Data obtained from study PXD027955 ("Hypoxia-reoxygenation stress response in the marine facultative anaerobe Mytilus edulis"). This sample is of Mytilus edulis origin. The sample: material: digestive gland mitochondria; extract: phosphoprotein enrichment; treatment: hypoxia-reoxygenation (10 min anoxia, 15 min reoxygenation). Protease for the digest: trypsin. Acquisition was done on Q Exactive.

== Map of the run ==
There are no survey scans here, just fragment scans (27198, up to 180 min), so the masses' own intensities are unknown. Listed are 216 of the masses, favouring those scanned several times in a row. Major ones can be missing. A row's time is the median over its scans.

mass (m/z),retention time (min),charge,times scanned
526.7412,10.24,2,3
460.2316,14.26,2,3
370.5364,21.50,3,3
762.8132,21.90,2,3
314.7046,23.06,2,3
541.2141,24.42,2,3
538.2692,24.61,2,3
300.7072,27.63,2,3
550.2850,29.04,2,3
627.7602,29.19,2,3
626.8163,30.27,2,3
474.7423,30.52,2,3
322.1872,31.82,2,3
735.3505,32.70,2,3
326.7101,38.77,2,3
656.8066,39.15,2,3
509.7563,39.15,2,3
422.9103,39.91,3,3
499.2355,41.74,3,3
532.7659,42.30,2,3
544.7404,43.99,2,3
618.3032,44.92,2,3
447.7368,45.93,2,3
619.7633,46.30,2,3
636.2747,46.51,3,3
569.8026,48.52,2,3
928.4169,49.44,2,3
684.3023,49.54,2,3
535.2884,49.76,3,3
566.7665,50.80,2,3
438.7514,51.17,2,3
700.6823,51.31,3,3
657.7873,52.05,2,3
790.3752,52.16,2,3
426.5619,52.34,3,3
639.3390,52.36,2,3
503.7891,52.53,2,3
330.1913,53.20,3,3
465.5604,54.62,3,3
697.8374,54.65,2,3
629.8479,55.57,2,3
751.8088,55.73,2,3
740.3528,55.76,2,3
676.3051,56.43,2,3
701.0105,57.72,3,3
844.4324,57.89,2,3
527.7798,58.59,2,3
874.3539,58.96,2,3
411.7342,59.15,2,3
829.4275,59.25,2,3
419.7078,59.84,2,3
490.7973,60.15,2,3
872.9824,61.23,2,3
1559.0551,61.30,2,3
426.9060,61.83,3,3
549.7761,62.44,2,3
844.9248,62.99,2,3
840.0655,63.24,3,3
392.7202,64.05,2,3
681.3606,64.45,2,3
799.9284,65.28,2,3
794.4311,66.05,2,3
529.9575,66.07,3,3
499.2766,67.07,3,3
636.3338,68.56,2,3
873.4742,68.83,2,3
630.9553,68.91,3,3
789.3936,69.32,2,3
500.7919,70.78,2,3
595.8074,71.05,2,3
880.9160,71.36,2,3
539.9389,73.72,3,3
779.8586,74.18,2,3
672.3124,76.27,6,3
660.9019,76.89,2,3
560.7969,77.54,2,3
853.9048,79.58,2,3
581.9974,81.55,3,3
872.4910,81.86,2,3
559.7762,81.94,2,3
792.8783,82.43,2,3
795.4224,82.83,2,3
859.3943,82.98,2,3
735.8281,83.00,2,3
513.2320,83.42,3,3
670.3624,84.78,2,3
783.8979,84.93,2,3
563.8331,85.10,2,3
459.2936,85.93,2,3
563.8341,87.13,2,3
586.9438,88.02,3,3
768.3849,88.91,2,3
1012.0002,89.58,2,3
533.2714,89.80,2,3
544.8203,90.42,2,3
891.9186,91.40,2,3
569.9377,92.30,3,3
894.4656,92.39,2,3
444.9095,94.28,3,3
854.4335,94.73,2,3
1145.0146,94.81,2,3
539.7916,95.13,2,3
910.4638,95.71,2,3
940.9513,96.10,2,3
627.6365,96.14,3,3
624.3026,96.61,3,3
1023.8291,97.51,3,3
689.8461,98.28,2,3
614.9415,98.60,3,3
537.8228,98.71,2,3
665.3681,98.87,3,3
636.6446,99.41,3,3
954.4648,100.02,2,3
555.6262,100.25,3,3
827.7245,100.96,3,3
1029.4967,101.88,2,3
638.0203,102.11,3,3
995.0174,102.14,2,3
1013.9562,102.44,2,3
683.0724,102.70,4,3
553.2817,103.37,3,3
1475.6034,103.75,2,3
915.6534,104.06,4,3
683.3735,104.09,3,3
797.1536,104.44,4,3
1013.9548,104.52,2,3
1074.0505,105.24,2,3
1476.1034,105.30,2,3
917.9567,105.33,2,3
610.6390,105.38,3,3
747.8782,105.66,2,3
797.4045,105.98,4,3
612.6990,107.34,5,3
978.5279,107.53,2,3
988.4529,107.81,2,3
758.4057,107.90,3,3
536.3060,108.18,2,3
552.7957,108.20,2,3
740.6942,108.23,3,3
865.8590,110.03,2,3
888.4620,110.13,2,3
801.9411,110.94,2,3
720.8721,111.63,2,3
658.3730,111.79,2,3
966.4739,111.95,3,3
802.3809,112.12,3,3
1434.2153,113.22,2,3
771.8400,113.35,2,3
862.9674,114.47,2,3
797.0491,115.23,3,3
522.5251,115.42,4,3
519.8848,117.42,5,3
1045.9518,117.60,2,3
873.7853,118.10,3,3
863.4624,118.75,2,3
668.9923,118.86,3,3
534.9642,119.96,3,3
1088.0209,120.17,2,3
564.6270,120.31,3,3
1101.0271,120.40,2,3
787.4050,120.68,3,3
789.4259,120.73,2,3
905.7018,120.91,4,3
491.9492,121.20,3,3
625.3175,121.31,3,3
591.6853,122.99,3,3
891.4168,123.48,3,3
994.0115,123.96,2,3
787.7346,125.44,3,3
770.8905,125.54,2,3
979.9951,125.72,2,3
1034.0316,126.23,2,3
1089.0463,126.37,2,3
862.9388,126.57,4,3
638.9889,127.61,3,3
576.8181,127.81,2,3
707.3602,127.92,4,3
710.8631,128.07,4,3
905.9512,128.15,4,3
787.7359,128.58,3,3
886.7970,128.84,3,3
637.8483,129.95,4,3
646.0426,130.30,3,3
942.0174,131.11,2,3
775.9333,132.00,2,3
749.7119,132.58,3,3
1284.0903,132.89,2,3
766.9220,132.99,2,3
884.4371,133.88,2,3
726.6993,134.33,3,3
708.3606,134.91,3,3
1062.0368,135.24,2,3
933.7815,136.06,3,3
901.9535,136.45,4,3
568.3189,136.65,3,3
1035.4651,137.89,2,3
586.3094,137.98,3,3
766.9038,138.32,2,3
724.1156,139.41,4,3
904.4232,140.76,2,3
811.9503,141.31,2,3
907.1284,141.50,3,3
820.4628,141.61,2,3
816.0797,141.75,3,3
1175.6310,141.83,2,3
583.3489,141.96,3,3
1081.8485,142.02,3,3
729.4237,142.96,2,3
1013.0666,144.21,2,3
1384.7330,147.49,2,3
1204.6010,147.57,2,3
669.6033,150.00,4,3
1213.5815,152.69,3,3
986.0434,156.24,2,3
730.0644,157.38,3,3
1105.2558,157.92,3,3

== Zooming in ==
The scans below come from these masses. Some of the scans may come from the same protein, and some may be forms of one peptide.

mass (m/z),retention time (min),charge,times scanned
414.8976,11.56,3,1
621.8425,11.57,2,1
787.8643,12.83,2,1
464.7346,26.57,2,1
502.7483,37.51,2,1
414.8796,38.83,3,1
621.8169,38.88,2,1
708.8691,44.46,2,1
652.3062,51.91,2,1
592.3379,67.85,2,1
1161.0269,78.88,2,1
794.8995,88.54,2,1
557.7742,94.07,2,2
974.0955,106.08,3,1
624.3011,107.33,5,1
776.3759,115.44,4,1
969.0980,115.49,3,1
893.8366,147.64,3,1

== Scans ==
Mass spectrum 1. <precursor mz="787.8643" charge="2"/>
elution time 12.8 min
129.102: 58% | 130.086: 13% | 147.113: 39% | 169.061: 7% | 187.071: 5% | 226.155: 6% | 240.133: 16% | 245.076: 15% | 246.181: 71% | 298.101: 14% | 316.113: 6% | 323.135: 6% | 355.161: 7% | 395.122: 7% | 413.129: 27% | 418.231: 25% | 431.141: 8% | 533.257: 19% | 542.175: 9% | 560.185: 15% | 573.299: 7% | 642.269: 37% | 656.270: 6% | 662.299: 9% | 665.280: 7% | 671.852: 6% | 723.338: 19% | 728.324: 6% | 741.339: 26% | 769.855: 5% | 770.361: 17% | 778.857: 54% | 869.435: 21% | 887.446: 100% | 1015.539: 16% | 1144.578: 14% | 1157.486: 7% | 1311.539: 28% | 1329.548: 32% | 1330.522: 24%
Match: unassigned

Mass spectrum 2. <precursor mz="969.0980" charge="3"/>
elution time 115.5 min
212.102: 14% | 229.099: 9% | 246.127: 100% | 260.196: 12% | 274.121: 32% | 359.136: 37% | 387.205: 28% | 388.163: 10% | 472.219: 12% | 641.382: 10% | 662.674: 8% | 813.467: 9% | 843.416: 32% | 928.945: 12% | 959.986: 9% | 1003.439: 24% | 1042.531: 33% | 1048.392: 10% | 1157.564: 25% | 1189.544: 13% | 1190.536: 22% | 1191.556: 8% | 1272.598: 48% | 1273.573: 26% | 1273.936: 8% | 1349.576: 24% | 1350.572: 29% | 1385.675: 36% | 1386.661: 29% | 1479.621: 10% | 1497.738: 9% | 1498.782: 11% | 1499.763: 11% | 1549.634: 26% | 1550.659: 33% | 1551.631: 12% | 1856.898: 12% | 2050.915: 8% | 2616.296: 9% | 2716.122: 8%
Match: C[Carbamidomethyl]INC[Carbamidomethyl]EGWQPNM[Oxidation]ILDDGGDATHLMLK with an M+1 precursor (prob. 0.90)
Matched peaks: 246.13 (a2+) | 1272.60 (y12+) | 359.14 (internal-PNM[Oxidation]) | 1385.68 (y13+) | 1042.53 (y10+) | 274.12 (b2+) | 1157.56 (y11+) | 212.10 (internal-PN) | 1856.90 (y17+) | 260.20 (y2+) | 928.95 (y17++) | 1498.78 (y14+) | 641.38 (y5+) | 388.16 (b3+) | 1048.39 (b8+) | 813.47 (y7+)

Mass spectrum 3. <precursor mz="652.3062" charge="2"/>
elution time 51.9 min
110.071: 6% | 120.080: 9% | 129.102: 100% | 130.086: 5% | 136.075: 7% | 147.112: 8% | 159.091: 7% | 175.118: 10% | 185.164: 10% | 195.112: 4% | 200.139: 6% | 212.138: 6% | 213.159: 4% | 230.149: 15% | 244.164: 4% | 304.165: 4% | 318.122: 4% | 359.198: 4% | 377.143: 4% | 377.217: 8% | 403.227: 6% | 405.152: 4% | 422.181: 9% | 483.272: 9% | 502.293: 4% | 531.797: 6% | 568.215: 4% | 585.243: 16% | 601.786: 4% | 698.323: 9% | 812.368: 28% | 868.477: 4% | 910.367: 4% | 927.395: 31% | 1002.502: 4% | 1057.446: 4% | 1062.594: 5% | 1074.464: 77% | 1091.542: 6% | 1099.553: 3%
Match: TKFDNLYSC[Carbamidomethyl]R (prob. 0.99)
Matched peaks: 1074.46 (y8+) | 927.40 (y7+) | 812.37 (y6+) | 585.24 (y4+) | 230.15 (b2+) | 175.12 (y1+) | 422.18 (y3+) | 698.32 (y5+) | 120.08 (F immonium) | 377.22 (b3+) | 136.08 (Y immonium) | 212.14 (b2-H2O+) | 377.14 (internal-FDN) | 1057.45 (y8-NH3+) | 601.79 (y9++) | 405.15 (y3-NH3+) | 910.37 (y7-NH3+) | 318.12 (y2-NH3+) | 568.22 (y4-NH3+)

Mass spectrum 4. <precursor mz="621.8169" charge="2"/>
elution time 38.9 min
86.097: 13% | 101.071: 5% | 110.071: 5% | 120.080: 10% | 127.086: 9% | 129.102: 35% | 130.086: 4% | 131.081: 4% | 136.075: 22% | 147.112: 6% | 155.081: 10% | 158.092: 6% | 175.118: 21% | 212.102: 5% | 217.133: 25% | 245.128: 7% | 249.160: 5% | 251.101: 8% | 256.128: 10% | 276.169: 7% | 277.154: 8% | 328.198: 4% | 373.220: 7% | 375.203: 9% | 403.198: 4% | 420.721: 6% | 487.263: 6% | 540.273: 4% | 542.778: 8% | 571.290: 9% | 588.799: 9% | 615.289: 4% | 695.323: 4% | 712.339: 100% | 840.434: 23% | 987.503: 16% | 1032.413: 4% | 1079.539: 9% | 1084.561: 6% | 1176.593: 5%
Match: TGPFKPNYYR (prob. 0.99)
Matched peaks: 712.34 (y5+) | 217.13 (internal-PF-CO) | 840.43 (y6+) | 136.08 (Y immonium) | 175.12 (y1+) | 987.50 (y7+) | 155.08 (internal-GP) | 120.08 (F immonium) | 256.13 (b3+) | 375.20 (a4+) | 127.09 (internal-GP-CO) | 571.29 (y9++) | 542.78 (y8++) | 373.22 (internal-PFK) | 245.13 (internal-PF) | 276.17 (internal-FK) | 487.26 (internal-FKPN) | 420.72 (y6++) | 1084.56 (y8+) | 158.09 (y1-NH3+) | 212.10 (internal-PN) | 403.20 (b4+) | 615.29 (y4+) | 131.08 (a2+)

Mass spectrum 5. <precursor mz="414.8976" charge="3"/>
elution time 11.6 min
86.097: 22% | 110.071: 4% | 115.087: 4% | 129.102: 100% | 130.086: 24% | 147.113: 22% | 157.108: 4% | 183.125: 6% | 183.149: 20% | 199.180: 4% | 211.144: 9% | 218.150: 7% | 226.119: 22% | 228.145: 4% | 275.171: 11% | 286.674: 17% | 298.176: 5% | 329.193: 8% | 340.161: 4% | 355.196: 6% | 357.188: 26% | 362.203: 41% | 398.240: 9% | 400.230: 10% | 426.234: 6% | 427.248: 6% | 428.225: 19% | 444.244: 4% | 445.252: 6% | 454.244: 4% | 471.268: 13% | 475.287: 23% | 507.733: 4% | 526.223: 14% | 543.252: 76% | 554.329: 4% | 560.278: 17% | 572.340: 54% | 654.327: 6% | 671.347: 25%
Match: RAEADKPLSGAK (prob. 0.99)
Matched peaks: 129.10 (y1-H2O+) | 543.25 (b5+) | 572.34 (y6+) | 362.20 (y4+) | 357.19 (b3+) | 671.35 (b6+) | 130.09 (y1-NH3+) | 475.29 (y5+) | 147.11 (y1+) | 86.10 (L/I immonium) | 183.15 (internal-PL-CO) | 428.23 (b4+) | 286.67 (y6++) | 526.22 (b5-NH3+) | 275.17 (y3+) | 400.23 (a4+) | 211.14 (internal-PL) | 329.19 (a3+) | 218.15 (y2+) | 355.20 (internal-PLSG) | 426.23 (internal-PLSGA) | 298.18 (internal-PLS) | 228.15 (b2+) | 340.16 (b3-NH3+) | 554.33 (y6-H2O+)

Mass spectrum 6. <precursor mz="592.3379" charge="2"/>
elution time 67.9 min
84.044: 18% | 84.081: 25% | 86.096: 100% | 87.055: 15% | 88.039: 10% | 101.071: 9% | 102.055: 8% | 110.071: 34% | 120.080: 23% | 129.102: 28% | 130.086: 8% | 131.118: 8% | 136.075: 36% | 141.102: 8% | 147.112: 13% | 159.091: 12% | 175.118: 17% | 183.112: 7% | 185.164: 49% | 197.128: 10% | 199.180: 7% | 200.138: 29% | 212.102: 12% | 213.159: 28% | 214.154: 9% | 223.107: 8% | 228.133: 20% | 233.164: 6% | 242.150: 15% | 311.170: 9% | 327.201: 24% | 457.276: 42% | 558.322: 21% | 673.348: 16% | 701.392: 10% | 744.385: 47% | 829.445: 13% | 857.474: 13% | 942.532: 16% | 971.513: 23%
Match: VLNIADTPNVK (prob. 0.99)
Matched peaks: 86.10 (L/I immonium) | 185.16 (a2+) | 744.39 (y7+) | 457.28 (y4+) | 200.14 (internal-LN-CO) | 129.10 (y1-H2O+) | 213.16 (b2+) | 84.08 (K-NH3 immonium) | 327.20 (b3+) | 971.51 (y9+) | 558.32 (y5+) | 228.13 (internal-LN) | 673.35 (y6+) | 87.06 (N immonium) | 857.47 (y8+) | 147.11 (y1+) | 212.10 (internal-PN) | 88.04 (D immonium) | 311.17 (internal-PNV) | 130.09 (y1-NH3+)

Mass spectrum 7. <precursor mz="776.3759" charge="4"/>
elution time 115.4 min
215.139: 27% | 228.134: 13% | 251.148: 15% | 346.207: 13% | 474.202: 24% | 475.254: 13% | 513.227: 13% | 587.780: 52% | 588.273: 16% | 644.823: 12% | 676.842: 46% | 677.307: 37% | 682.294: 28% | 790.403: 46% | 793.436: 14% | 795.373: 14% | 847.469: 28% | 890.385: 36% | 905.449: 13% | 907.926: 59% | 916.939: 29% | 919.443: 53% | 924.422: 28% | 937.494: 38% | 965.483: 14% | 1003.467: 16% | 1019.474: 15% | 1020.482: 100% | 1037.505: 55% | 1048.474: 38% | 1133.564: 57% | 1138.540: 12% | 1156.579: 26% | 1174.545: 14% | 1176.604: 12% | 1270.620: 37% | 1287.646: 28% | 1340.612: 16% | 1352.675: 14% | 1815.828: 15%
Match: KMDEYVASLHLPNFDAHLTELSDEQAK with an M+1 precursor (prob. 0.80) or KMDEYVASLHLPN[Deamidated]FDAHLTELSDEQAK (prob. 0.05)
Matched peaks (best match): 1020.48 (y9+) | 907.93 (y16++) | 1133.56 (y10+) | 1037.51 (b9+) | 919.44 (y8+) | 587.78 (b10++) | 790.40 (y7+) | 677.31 (y6+) | 1270.62 (y11+) | 924.42 (b8+) | 682.29 (internal-PNFDAH) | 1287.65 (b11+) | 215.14 (internal-LT) | 1003.47 (y9-NH3+) | 251.15 (internal-LH) | 1019.47 (b9-H2O+) | 1174.55 (b10+) | 475.25 (y4+) | 346.21 (y3+)

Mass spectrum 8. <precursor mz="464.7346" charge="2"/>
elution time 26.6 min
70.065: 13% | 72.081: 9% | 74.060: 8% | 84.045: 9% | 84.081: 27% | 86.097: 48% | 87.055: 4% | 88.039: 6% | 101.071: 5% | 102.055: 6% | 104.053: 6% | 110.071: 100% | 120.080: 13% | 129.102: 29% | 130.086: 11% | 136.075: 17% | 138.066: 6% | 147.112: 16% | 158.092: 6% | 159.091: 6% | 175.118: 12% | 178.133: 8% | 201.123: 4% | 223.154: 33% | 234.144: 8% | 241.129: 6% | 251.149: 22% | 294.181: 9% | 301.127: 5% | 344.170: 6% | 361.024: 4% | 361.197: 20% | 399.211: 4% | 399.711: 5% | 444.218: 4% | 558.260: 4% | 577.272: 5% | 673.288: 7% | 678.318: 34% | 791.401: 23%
Match: HLTSEWR (prob. 0.99)
Matched peaks: 110.07 (H immonium) | 86.10 (L/I immonium) | 678.32 (y5+) | 223.15 (a2+) | 791.40 (y6+) | 251.15 (b2+) | 361.20 (y2+) | 175.12 (y1+) | 84.05 (E-H2O immonium) | 74.06 (T immonium) | 344.17 (y2-NH3+) | 159.09 (W immonium) | 158.09 (y1-NH3+) | 102.06 (E immonium) | 577.27 (y4+)

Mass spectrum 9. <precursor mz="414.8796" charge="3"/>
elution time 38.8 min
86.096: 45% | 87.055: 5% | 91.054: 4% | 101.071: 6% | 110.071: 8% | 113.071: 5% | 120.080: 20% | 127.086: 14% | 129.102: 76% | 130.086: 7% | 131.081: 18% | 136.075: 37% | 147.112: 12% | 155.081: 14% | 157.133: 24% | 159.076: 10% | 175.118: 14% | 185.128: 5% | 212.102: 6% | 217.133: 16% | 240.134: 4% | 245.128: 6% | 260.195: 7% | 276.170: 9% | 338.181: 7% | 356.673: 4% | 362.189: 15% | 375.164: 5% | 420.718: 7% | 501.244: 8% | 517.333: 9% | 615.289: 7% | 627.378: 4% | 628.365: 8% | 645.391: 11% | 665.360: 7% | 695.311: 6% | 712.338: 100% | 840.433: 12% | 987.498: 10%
The same neutral mass as scan 4, in a different charge state and at about the same time. The peaks in common include that scan's y1+, y4+, y5+, y6+, y6++ and y7+.
Match: TGPFKPNYYR (prob. 0.99)
Matched peaks: 712.34 (y5+) | 136.08 (Y immonium) | 120.08 (F immonium) | 131.08 (a2+) | 217.13 (internal-PF-CO) | 362.19 (y8+++) | 155.08 (internal-GP) | 175.12 (y1+) | 127.09 (internal-GP-CO) | 840.43 (y6+) | 159.08 (b2+) | 987.50 (y7+) | 276.17 (internal-FK) | 501.24 (y3+) | 420.72 (y6++) | 338.18 (y2+) | 615.29 (y4+) | 245.13 (internal-PF) | 212.10 (internal-PN) | 695.31 (y5-NH3+) | 375.16 (internal-PNY) | 87.06 (N immonium) | 356.67 (y5++)

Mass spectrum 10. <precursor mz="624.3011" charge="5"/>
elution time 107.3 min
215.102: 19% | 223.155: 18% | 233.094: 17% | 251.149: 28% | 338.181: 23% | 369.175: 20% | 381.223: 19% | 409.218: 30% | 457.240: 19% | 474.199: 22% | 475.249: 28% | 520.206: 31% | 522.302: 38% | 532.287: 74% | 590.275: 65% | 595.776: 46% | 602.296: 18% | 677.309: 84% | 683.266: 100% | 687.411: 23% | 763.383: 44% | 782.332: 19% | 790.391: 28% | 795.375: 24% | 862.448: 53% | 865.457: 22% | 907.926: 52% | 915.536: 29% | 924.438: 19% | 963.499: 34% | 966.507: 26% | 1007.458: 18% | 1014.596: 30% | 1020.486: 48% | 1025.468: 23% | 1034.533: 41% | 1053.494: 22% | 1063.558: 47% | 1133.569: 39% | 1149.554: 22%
Match: KM[Oxidation]DEYVASLHLPNFDAHLTELSDEQAK (prob. 0.99)
Matched peaks: 683.27 (b5+) | 677.31 (y6+) | 590.28 (y5+) | 907.93 (y16++) | 1020.49 (y9+) | 595.78 (b10++) | 1133.57 (y10+) | 520.21 (b4+) | 409.22 (internal-ASLH) | 251.15 (internal-LH) | 475.25 (y4+) | 790.39 (y7+) | 338.18 (internal-SLH) | 1053.49 (b9+) | 474.20 (internal-PNFD) | 782.33 (b6+) | 924.44 (b16++) | 457.24 (y4-H2O+) | 223.16 (internal-LH-CO)

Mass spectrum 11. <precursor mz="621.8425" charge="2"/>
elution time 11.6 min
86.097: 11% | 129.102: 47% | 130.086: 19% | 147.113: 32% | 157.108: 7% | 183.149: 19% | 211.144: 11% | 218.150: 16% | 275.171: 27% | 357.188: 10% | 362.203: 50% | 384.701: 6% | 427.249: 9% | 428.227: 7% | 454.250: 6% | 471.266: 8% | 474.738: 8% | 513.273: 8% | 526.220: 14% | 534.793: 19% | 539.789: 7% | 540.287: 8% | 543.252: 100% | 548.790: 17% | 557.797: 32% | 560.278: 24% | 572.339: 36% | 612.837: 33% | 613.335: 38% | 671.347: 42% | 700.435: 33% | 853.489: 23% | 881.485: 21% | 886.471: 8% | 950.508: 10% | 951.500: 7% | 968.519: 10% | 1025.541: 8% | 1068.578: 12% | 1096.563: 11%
Same neutral mass as scan 5, at another charge and at about the same time. Shared peaks include scan 5's b4+, b5+, b6+, y1+, y2+, y3+, y4+ and y6+.
Match: RAEADKPLSGAK (prob. 0.99)
Matched peaks: 543.25 (b5+) | 362.20 (y4+) | 129.10 (y1-H2O+) | 671.35 (b6+) | 613.34 (precursor-NH3++) | 572.34 (y6+) | 700.44 (y7+) | 612.84 (precursor-H2O++) | 147.11 (y1+) | 275.17 (y3+) | 853.49 (a8+) | 881.49 (b8+) | 534.79 (y11-H2O++) | 130.09 (y1-NH3+) | 183.15 (internal-PL-CO) | 548.79 (b11++) | 218.15 (y2+) | 526.22 (b5-NH3+) | 1068.58 (y11-H2O+) | 86.10 (L/I immonium) | 211.14 (internal-PL) | 950.51 (b9-H2O+) | 968.52 (b9+) | 357.19 (b3+) | 513.27 (b10++) | 1025.54 (b10+) | 540.29 (b11-H2O++ isotope) | 428.23 (b4+) | 539.79 (b11-H2O++) | 384.70 (b7++)

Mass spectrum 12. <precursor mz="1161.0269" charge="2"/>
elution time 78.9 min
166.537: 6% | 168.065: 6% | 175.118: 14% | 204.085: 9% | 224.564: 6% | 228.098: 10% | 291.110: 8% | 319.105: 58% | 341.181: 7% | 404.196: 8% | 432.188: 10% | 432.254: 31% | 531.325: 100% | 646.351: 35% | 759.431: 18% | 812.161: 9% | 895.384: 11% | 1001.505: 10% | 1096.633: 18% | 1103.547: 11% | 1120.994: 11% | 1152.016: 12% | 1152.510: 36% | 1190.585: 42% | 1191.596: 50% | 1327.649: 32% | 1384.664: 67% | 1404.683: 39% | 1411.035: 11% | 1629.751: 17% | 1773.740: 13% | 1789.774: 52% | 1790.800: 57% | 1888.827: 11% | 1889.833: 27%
Match: TGC[Carbamidomethyl]IVC[Carbamidomethyl]NMGHSNTEIDVGSLR with an M+1 precursor (prob. 0.99)
Matched peaks: 531.33 (y5+) | 1384.66 (y13+) | 319.11 (b3+) | 1789.77 (y16+) | 1191.60 (y11+ isotope) | 1190.59 (y11+) | 1152.51 (precursor-NH3++ isotope) | 646.35 (y6+) | 1327.65 (y12+) | 432.25 (y4+) | 1889.83 (b17+ isotope) | 759.43 (y7+) | 1629.75 (y15+) | 175.12 (y1+) | 1152.02 (precursor-NH3++) | 895.38 (b16++) | 1103.55 (y10+) | 1888.83 (b17+) | 432.19 (b4+) | 404.20 (a4+) | 291.11 (a3+)

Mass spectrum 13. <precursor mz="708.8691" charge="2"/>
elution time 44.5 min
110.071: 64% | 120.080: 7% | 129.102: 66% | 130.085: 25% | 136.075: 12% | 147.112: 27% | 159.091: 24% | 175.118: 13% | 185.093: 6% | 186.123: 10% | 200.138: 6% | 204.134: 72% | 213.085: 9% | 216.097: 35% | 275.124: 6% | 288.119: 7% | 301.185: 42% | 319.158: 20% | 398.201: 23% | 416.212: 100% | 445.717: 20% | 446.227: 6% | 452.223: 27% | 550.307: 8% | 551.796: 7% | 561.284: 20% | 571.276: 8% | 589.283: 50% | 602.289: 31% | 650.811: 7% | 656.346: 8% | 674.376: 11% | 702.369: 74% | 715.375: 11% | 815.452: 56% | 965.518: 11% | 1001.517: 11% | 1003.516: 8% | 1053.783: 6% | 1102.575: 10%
Match: SQVHHIIWPDGK (prob. 0.99)
Matched peaks: 416.21 (y4+) | 702.37 (b6+) | 204.13 (y2+) | 129.10 (y1-H2O+) | 110.07 (H immonium) | 815.45 (b7+) | 589.28 (b5+) | 216.10 (b2+) | 602.29 (y5+) | 452.22 (b4+) | 147.11 (y1+) | 130.09 (y1-NH3+) | 159.09 (W immonium) | 398.20 (y4-H2O+) | 561.28 (a5+) | 319.16 (y3+) | 715.38 (y6+) | 965.52 (y8+) | 186.12 (y2-H2O+) | 1102.58 (y9+) | 213.09 (internal-PD) | 550.31 (internal-HIIW) | 656.35 (y11-H2O++) | 571.28 (b5-H2O+) | 551.80 (y9++) | 185.09 (internal-PD-CO) | 275.12 (internal-HH)

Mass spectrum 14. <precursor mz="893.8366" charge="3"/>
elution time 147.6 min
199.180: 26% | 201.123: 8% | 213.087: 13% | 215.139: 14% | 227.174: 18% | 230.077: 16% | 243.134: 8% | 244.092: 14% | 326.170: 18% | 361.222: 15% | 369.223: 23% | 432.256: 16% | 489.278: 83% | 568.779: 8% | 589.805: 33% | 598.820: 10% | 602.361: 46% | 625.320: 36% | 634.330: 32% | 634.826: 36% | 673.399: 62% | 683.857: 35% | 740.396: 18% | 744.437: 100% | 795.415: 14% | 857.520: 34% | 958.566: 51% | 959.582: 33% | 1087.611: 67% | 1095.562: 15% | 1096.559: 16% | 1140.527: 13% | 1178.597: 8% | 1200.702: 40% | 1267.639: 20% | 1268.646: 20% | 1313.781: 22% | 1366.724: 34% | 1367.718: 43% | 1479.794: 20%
Match: IIGC[Carbamidomethyl]THITAQTAVLIETLAALGASVR (prob. 0.99)
Matched peaks: 744.44 (y8+) | 489.28 (y5+) | 1087.61 (y11+) | 673.40 (y7+) | 958.57 (y10+) | 602.36 (y6+) | 1367.72 (b13+ isotope) | 1200.70 (y12+) | 634.83 (b12++ isotope) | 625.32 (b12-H2O++) | 683.86 (b13++) | 857.52 (y9+) | 1366.72 (b13+) | 589.81 (b11-H2O++) | 634.33 (b12++) | 199.18 (a2+) | 1313.78 (y13+) | 1479.79 (b14+) | 1268.65 (b12+ isotope) | 1267.64 (b12+) | 740.40 (b14++) | 227.17 (b2+) | 1096.56 (b10+ isotope) | 432.26 (y4+) | 1095.56 (b10+) | 361.22 (y3+) | 215.14 (internal-IT) | 795.42 (b7+) | 243.13 (internal-IE) | 1178.60 (b11-H2O+)

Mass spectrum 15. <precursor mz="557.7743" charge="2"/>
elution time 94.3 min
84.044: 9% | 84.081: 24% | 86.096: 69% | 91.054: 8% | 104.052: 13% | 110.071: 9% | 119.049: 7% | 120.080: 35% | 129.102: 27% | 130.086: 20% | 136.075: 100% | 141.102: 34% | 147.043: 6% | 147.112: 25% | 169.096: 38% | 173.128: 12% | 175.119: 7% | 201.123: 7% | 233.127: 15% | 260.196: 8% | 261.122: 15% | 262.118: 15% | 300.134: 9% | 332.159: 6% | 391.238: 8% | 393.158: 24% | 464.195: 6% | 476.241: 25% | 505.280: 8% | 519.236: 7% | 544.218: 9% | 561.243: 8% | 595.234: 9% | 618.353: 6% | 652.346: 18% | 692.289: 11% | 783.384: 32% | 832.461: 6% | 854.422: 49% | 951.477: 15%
Match: YPAMFNMIK (prob. 0.99)
Matched peaks: 136.08 (Y immonium) | 86.10 (L/I immonium) | 854.42 (y7+) | 169.10 (internal-PA) | 120.08 (F immonium) | 141.10 (internal-PA-CO) | 783.38 (y6+) | 129.10 (y1-H2O+) | 476.24 (y8++) | 147.11 (y1+) | 84.08 (K-NH3 immonium) | 393.16 (internal-MFN) | 130.09 (y1-NH3+) | 652.35 (y5+) | 233.13 (a2+) | 951.48 (y8+) | 261.12 (b2+) | 262.12 (internal-FN) | 104.05 (M immonium) | 692.29 (internal-PAMFNM) | 300.13 (internal-PAM) | 505.28 (y4+) | 561.24 (internal-PAMFN) | 391.24 (y3+) | 260.20 (y2+) | 464.20 (internal-AMFN) | 332.16 (b3+)

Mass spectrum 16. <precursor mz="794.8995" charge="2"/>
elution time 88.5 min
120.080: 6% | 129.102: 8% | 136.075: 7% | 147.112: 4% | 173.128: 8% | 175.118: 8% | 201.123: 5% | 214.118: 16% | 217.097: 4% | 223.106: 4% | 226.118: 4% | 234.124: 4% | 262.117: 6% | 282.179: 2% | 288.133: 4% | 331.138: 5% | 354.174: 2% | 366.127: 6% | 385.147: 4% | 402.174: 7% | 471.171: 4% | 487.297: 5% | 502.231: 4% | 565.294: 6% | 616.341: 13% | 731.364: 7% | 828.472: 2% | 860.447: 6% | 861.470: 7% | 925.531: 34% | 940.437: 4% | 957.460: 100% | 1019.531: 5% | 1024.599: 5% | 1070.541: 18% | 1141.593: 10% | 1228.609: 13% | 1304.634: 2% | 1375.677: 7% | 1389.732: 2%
Match: VNFSALPEDEIQAR (prob. 0.99)
Matched peaks: 957.46 (y8+) | 1070.54 (y9+) | 214.12 (b2+) | 1228.61 (y11+) | 616.34 (y5+) | 175.12 (y1+) | 1375.68 (y12+) | 731.36 (y6+) | 120.08 (F immonium) | 262.12 (internal-NF) | 487.30 (y4+) | 471.17 (internal-PEDE) | 234.12 (internal-NF-CO) | 940.44 (y8-NH3+) | 502.23 (b5-NH3+) | 282.18 (internal-ALP)

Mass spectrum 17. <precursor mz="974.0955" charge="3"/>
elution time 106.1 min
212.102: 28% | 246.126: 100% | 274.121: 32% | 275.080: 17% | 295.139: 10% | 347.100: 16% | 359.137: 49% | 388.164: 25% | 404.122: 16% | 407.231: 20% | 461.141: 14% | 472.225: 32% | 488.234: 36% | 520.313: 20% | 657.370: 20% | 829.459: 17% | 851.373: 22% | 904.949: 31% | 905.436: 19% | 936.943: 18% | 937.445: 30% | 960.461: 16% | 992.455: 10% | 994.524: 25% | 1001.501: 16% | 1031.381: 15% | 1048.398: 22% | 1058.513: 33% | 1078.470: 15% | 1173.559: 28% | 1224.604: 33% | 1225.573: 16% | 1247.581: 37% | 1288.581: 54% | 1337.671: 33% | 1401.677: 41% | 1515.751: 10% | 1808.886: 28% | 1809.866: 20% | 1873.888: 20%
Match: C[Carbamidomethyl]INC[Carbamidomethyl]EGWQPNM[Oxidation]ILDDGGDATHLM[Oxidation]LK (prob. 0.99)
Matched peaks: 246.13 (a2+) | 1288.58 (y12+) | 359.14 (internal-PNM[Oxidation]) | 1401.68 (y13+) | 1058.51 (y10+) | 1337.67 (y13-CH4SO+) | 472.23 (internal-PNM[Oxidation]I) | 274.12 (b2+) | 904.95 (y17-CH4SO++) | 937.45 (y17++ isotope) | 1173.56 (y11+) | 1808.89 (y17-CH4SO+) | 212.10 (internal-PN) | 994.52 (y10-CH4SO+) | 388.16 (b3+) | 1048.40 (b8+) | 407.23 (y3+) | 520.31 (y4+) | 657.37 (y5+) | 936.94 (y17++) | 829.46 (y7+) | 275.08 (internal-NC[Carbamidomethyl]) | 1001.50 (y9+) | 347.10 (internal-C[Carbamidomethyl]EG) | 404.12 (internal-NC[Carbamidomethyl]E) | 1031.38 (b8-NH3+) | 461.14 (internal-NC[Carbamidomethyl]EG) | 992.46 (y18-NH3++)

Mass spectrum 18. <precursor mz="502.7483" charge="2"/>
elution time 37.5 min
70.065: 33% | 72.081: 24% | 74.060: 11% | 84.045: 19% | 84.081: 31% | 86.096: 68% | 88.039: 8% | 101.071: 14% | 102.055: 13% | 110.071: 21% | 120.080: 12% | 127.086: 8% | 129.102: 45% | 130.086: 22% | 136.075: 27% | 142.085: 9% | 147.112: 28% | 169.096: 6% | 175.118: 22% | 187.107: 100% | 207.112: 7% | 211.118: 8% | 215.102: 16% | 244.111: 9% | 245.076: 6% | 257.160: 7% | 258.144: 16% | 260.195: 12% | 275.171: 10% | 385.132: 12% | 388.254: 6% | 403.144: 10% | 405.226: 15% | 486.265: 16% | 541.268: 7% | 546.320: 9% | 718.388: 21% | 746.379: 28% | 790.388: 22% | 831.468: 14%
Match: DVDESAIQK (prob. 0.99)
Matched peaks: 187.11 (a2+) | 86.10 (L/I immonium) | 129.10 (y1-H2O+) | 84.08 (K-NH3 immonium) | 147.11 (y1+) | 72.08 (V immonium) | 130.09 (y1-NH3+) | 790.39 (y7+) | 84.05 (E-H2O immonium) | 258.14 (y2-NH3+) | 215.10 (b2+) | 101.07 (Q immonium) | 102.06 (E immonium) | 275.17 (y2+) | 403.14 (internal-DESA) | 546.32 (y5+) | 88.04 (a1+) | 257.16 (y2-H2O+) | 245.08 (internal-DE) | 388.25 (y3+)

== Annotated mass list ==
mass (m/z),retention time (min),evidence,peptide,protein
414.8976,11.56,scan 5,RAEADKPLSGAK,Adenosylhomocysteinase (A0A8S3SIQ8)
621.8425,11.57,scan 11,RAEADKPLSGAK,Adenosylhomocysteinase (A0A8S3SIQ8)
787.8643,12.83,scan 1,unassigned,-
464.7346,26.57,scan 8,HLTSEWR,MTOR-associated protein MEAK7 (A0A8S3QRC8)
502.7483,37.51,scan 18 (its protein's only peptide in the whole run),DVDESAIQK,PARN (A0A8S3VE98) (rests on one peptide)
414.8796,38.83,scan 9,TGPFKPNYYR,Adenosylhomocysteinase (A0A8S3SIQ8)
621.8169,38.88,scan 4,TGPFKPNYYR,Adenosylhomocysteinase (A0A8S3SIQ8)
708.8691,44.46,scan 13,SQVHHIIWPDGK,Adenosylhomocysteinase (A0A8S3SIQ8)
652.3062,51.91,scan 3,TKFDNLYSC[Carbamidomethyl]R,Adenosylhomocysteinase (A0A8S3SIQ8)
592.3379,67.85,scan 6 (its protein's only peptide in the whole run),VLNIADTPNVK,ATP synthase subunit s-like protein (A0A8S3UC39) (rests on one peptide)
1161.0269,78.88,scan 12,TGC[Carbamidomethyl]IVC[Carbamidomethyl]NMGHSNTEIDVGSLR with an M+1 precursor,Adenosylhomocysteinase (A0A8S3SIQ8)
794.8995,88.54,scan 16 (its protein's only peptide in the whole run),VNFSALPEDEIQAR,Laminin EGF-like domain-containing protein (A0A8S3TJV9) (rests on one peptide)
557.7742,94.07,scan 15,YPAMFNMIK,Adenosylhomocysteinase (A0A8S3SIQ8)
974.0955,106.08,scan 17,C[Carbamidomethyl]INC[Carbamidomethyl]EGWQPNM[Oxidation]ILDDGGDATHLM[Oxidation]LK,Adenosylhomocysteinase (A0A8S3SIQ8)
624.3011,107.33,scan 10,KM[Oxidation]DEYVASLHLPNFDAHLTELSDEQAK,Adenosylhomocysteinase (A0A8S3SIQ8)
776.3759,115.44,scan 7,KMDEYVASLHLPNFDAHLTELSDEQAK with an M+1 precursor (uncertain),Adenosylhomocysteinase (A0A8S3SIQ8)
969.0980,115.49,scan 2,C[Carbamidomethyl]INC[Carbamidomethyl]EGWQPNM[Oxidation]ILDDGGDATHLMLK with an M+1 precursor,Adenosylhomocysteinase (A0A8S3SIQ8)
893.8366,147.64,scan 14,IIGC[Carbamidomethyl]THITAQTAVLIETLAALGASVR,Adenosylhomocysteinase (A0A8S3SIQ8)

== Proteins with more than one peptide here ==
- Scans 2, 3, 4, 5, 7, 9, 10, 11, 12, 13, 14, 15 and 17: 9 peptides of Adenosylhomocysteinase (MEDL_33591, A0A8S3SIQ8). These scans cover residues 59-96, 138-162, 164-172, 208-217, 313-333, 344-355, 410-436 and 443-452 of its 453 residues.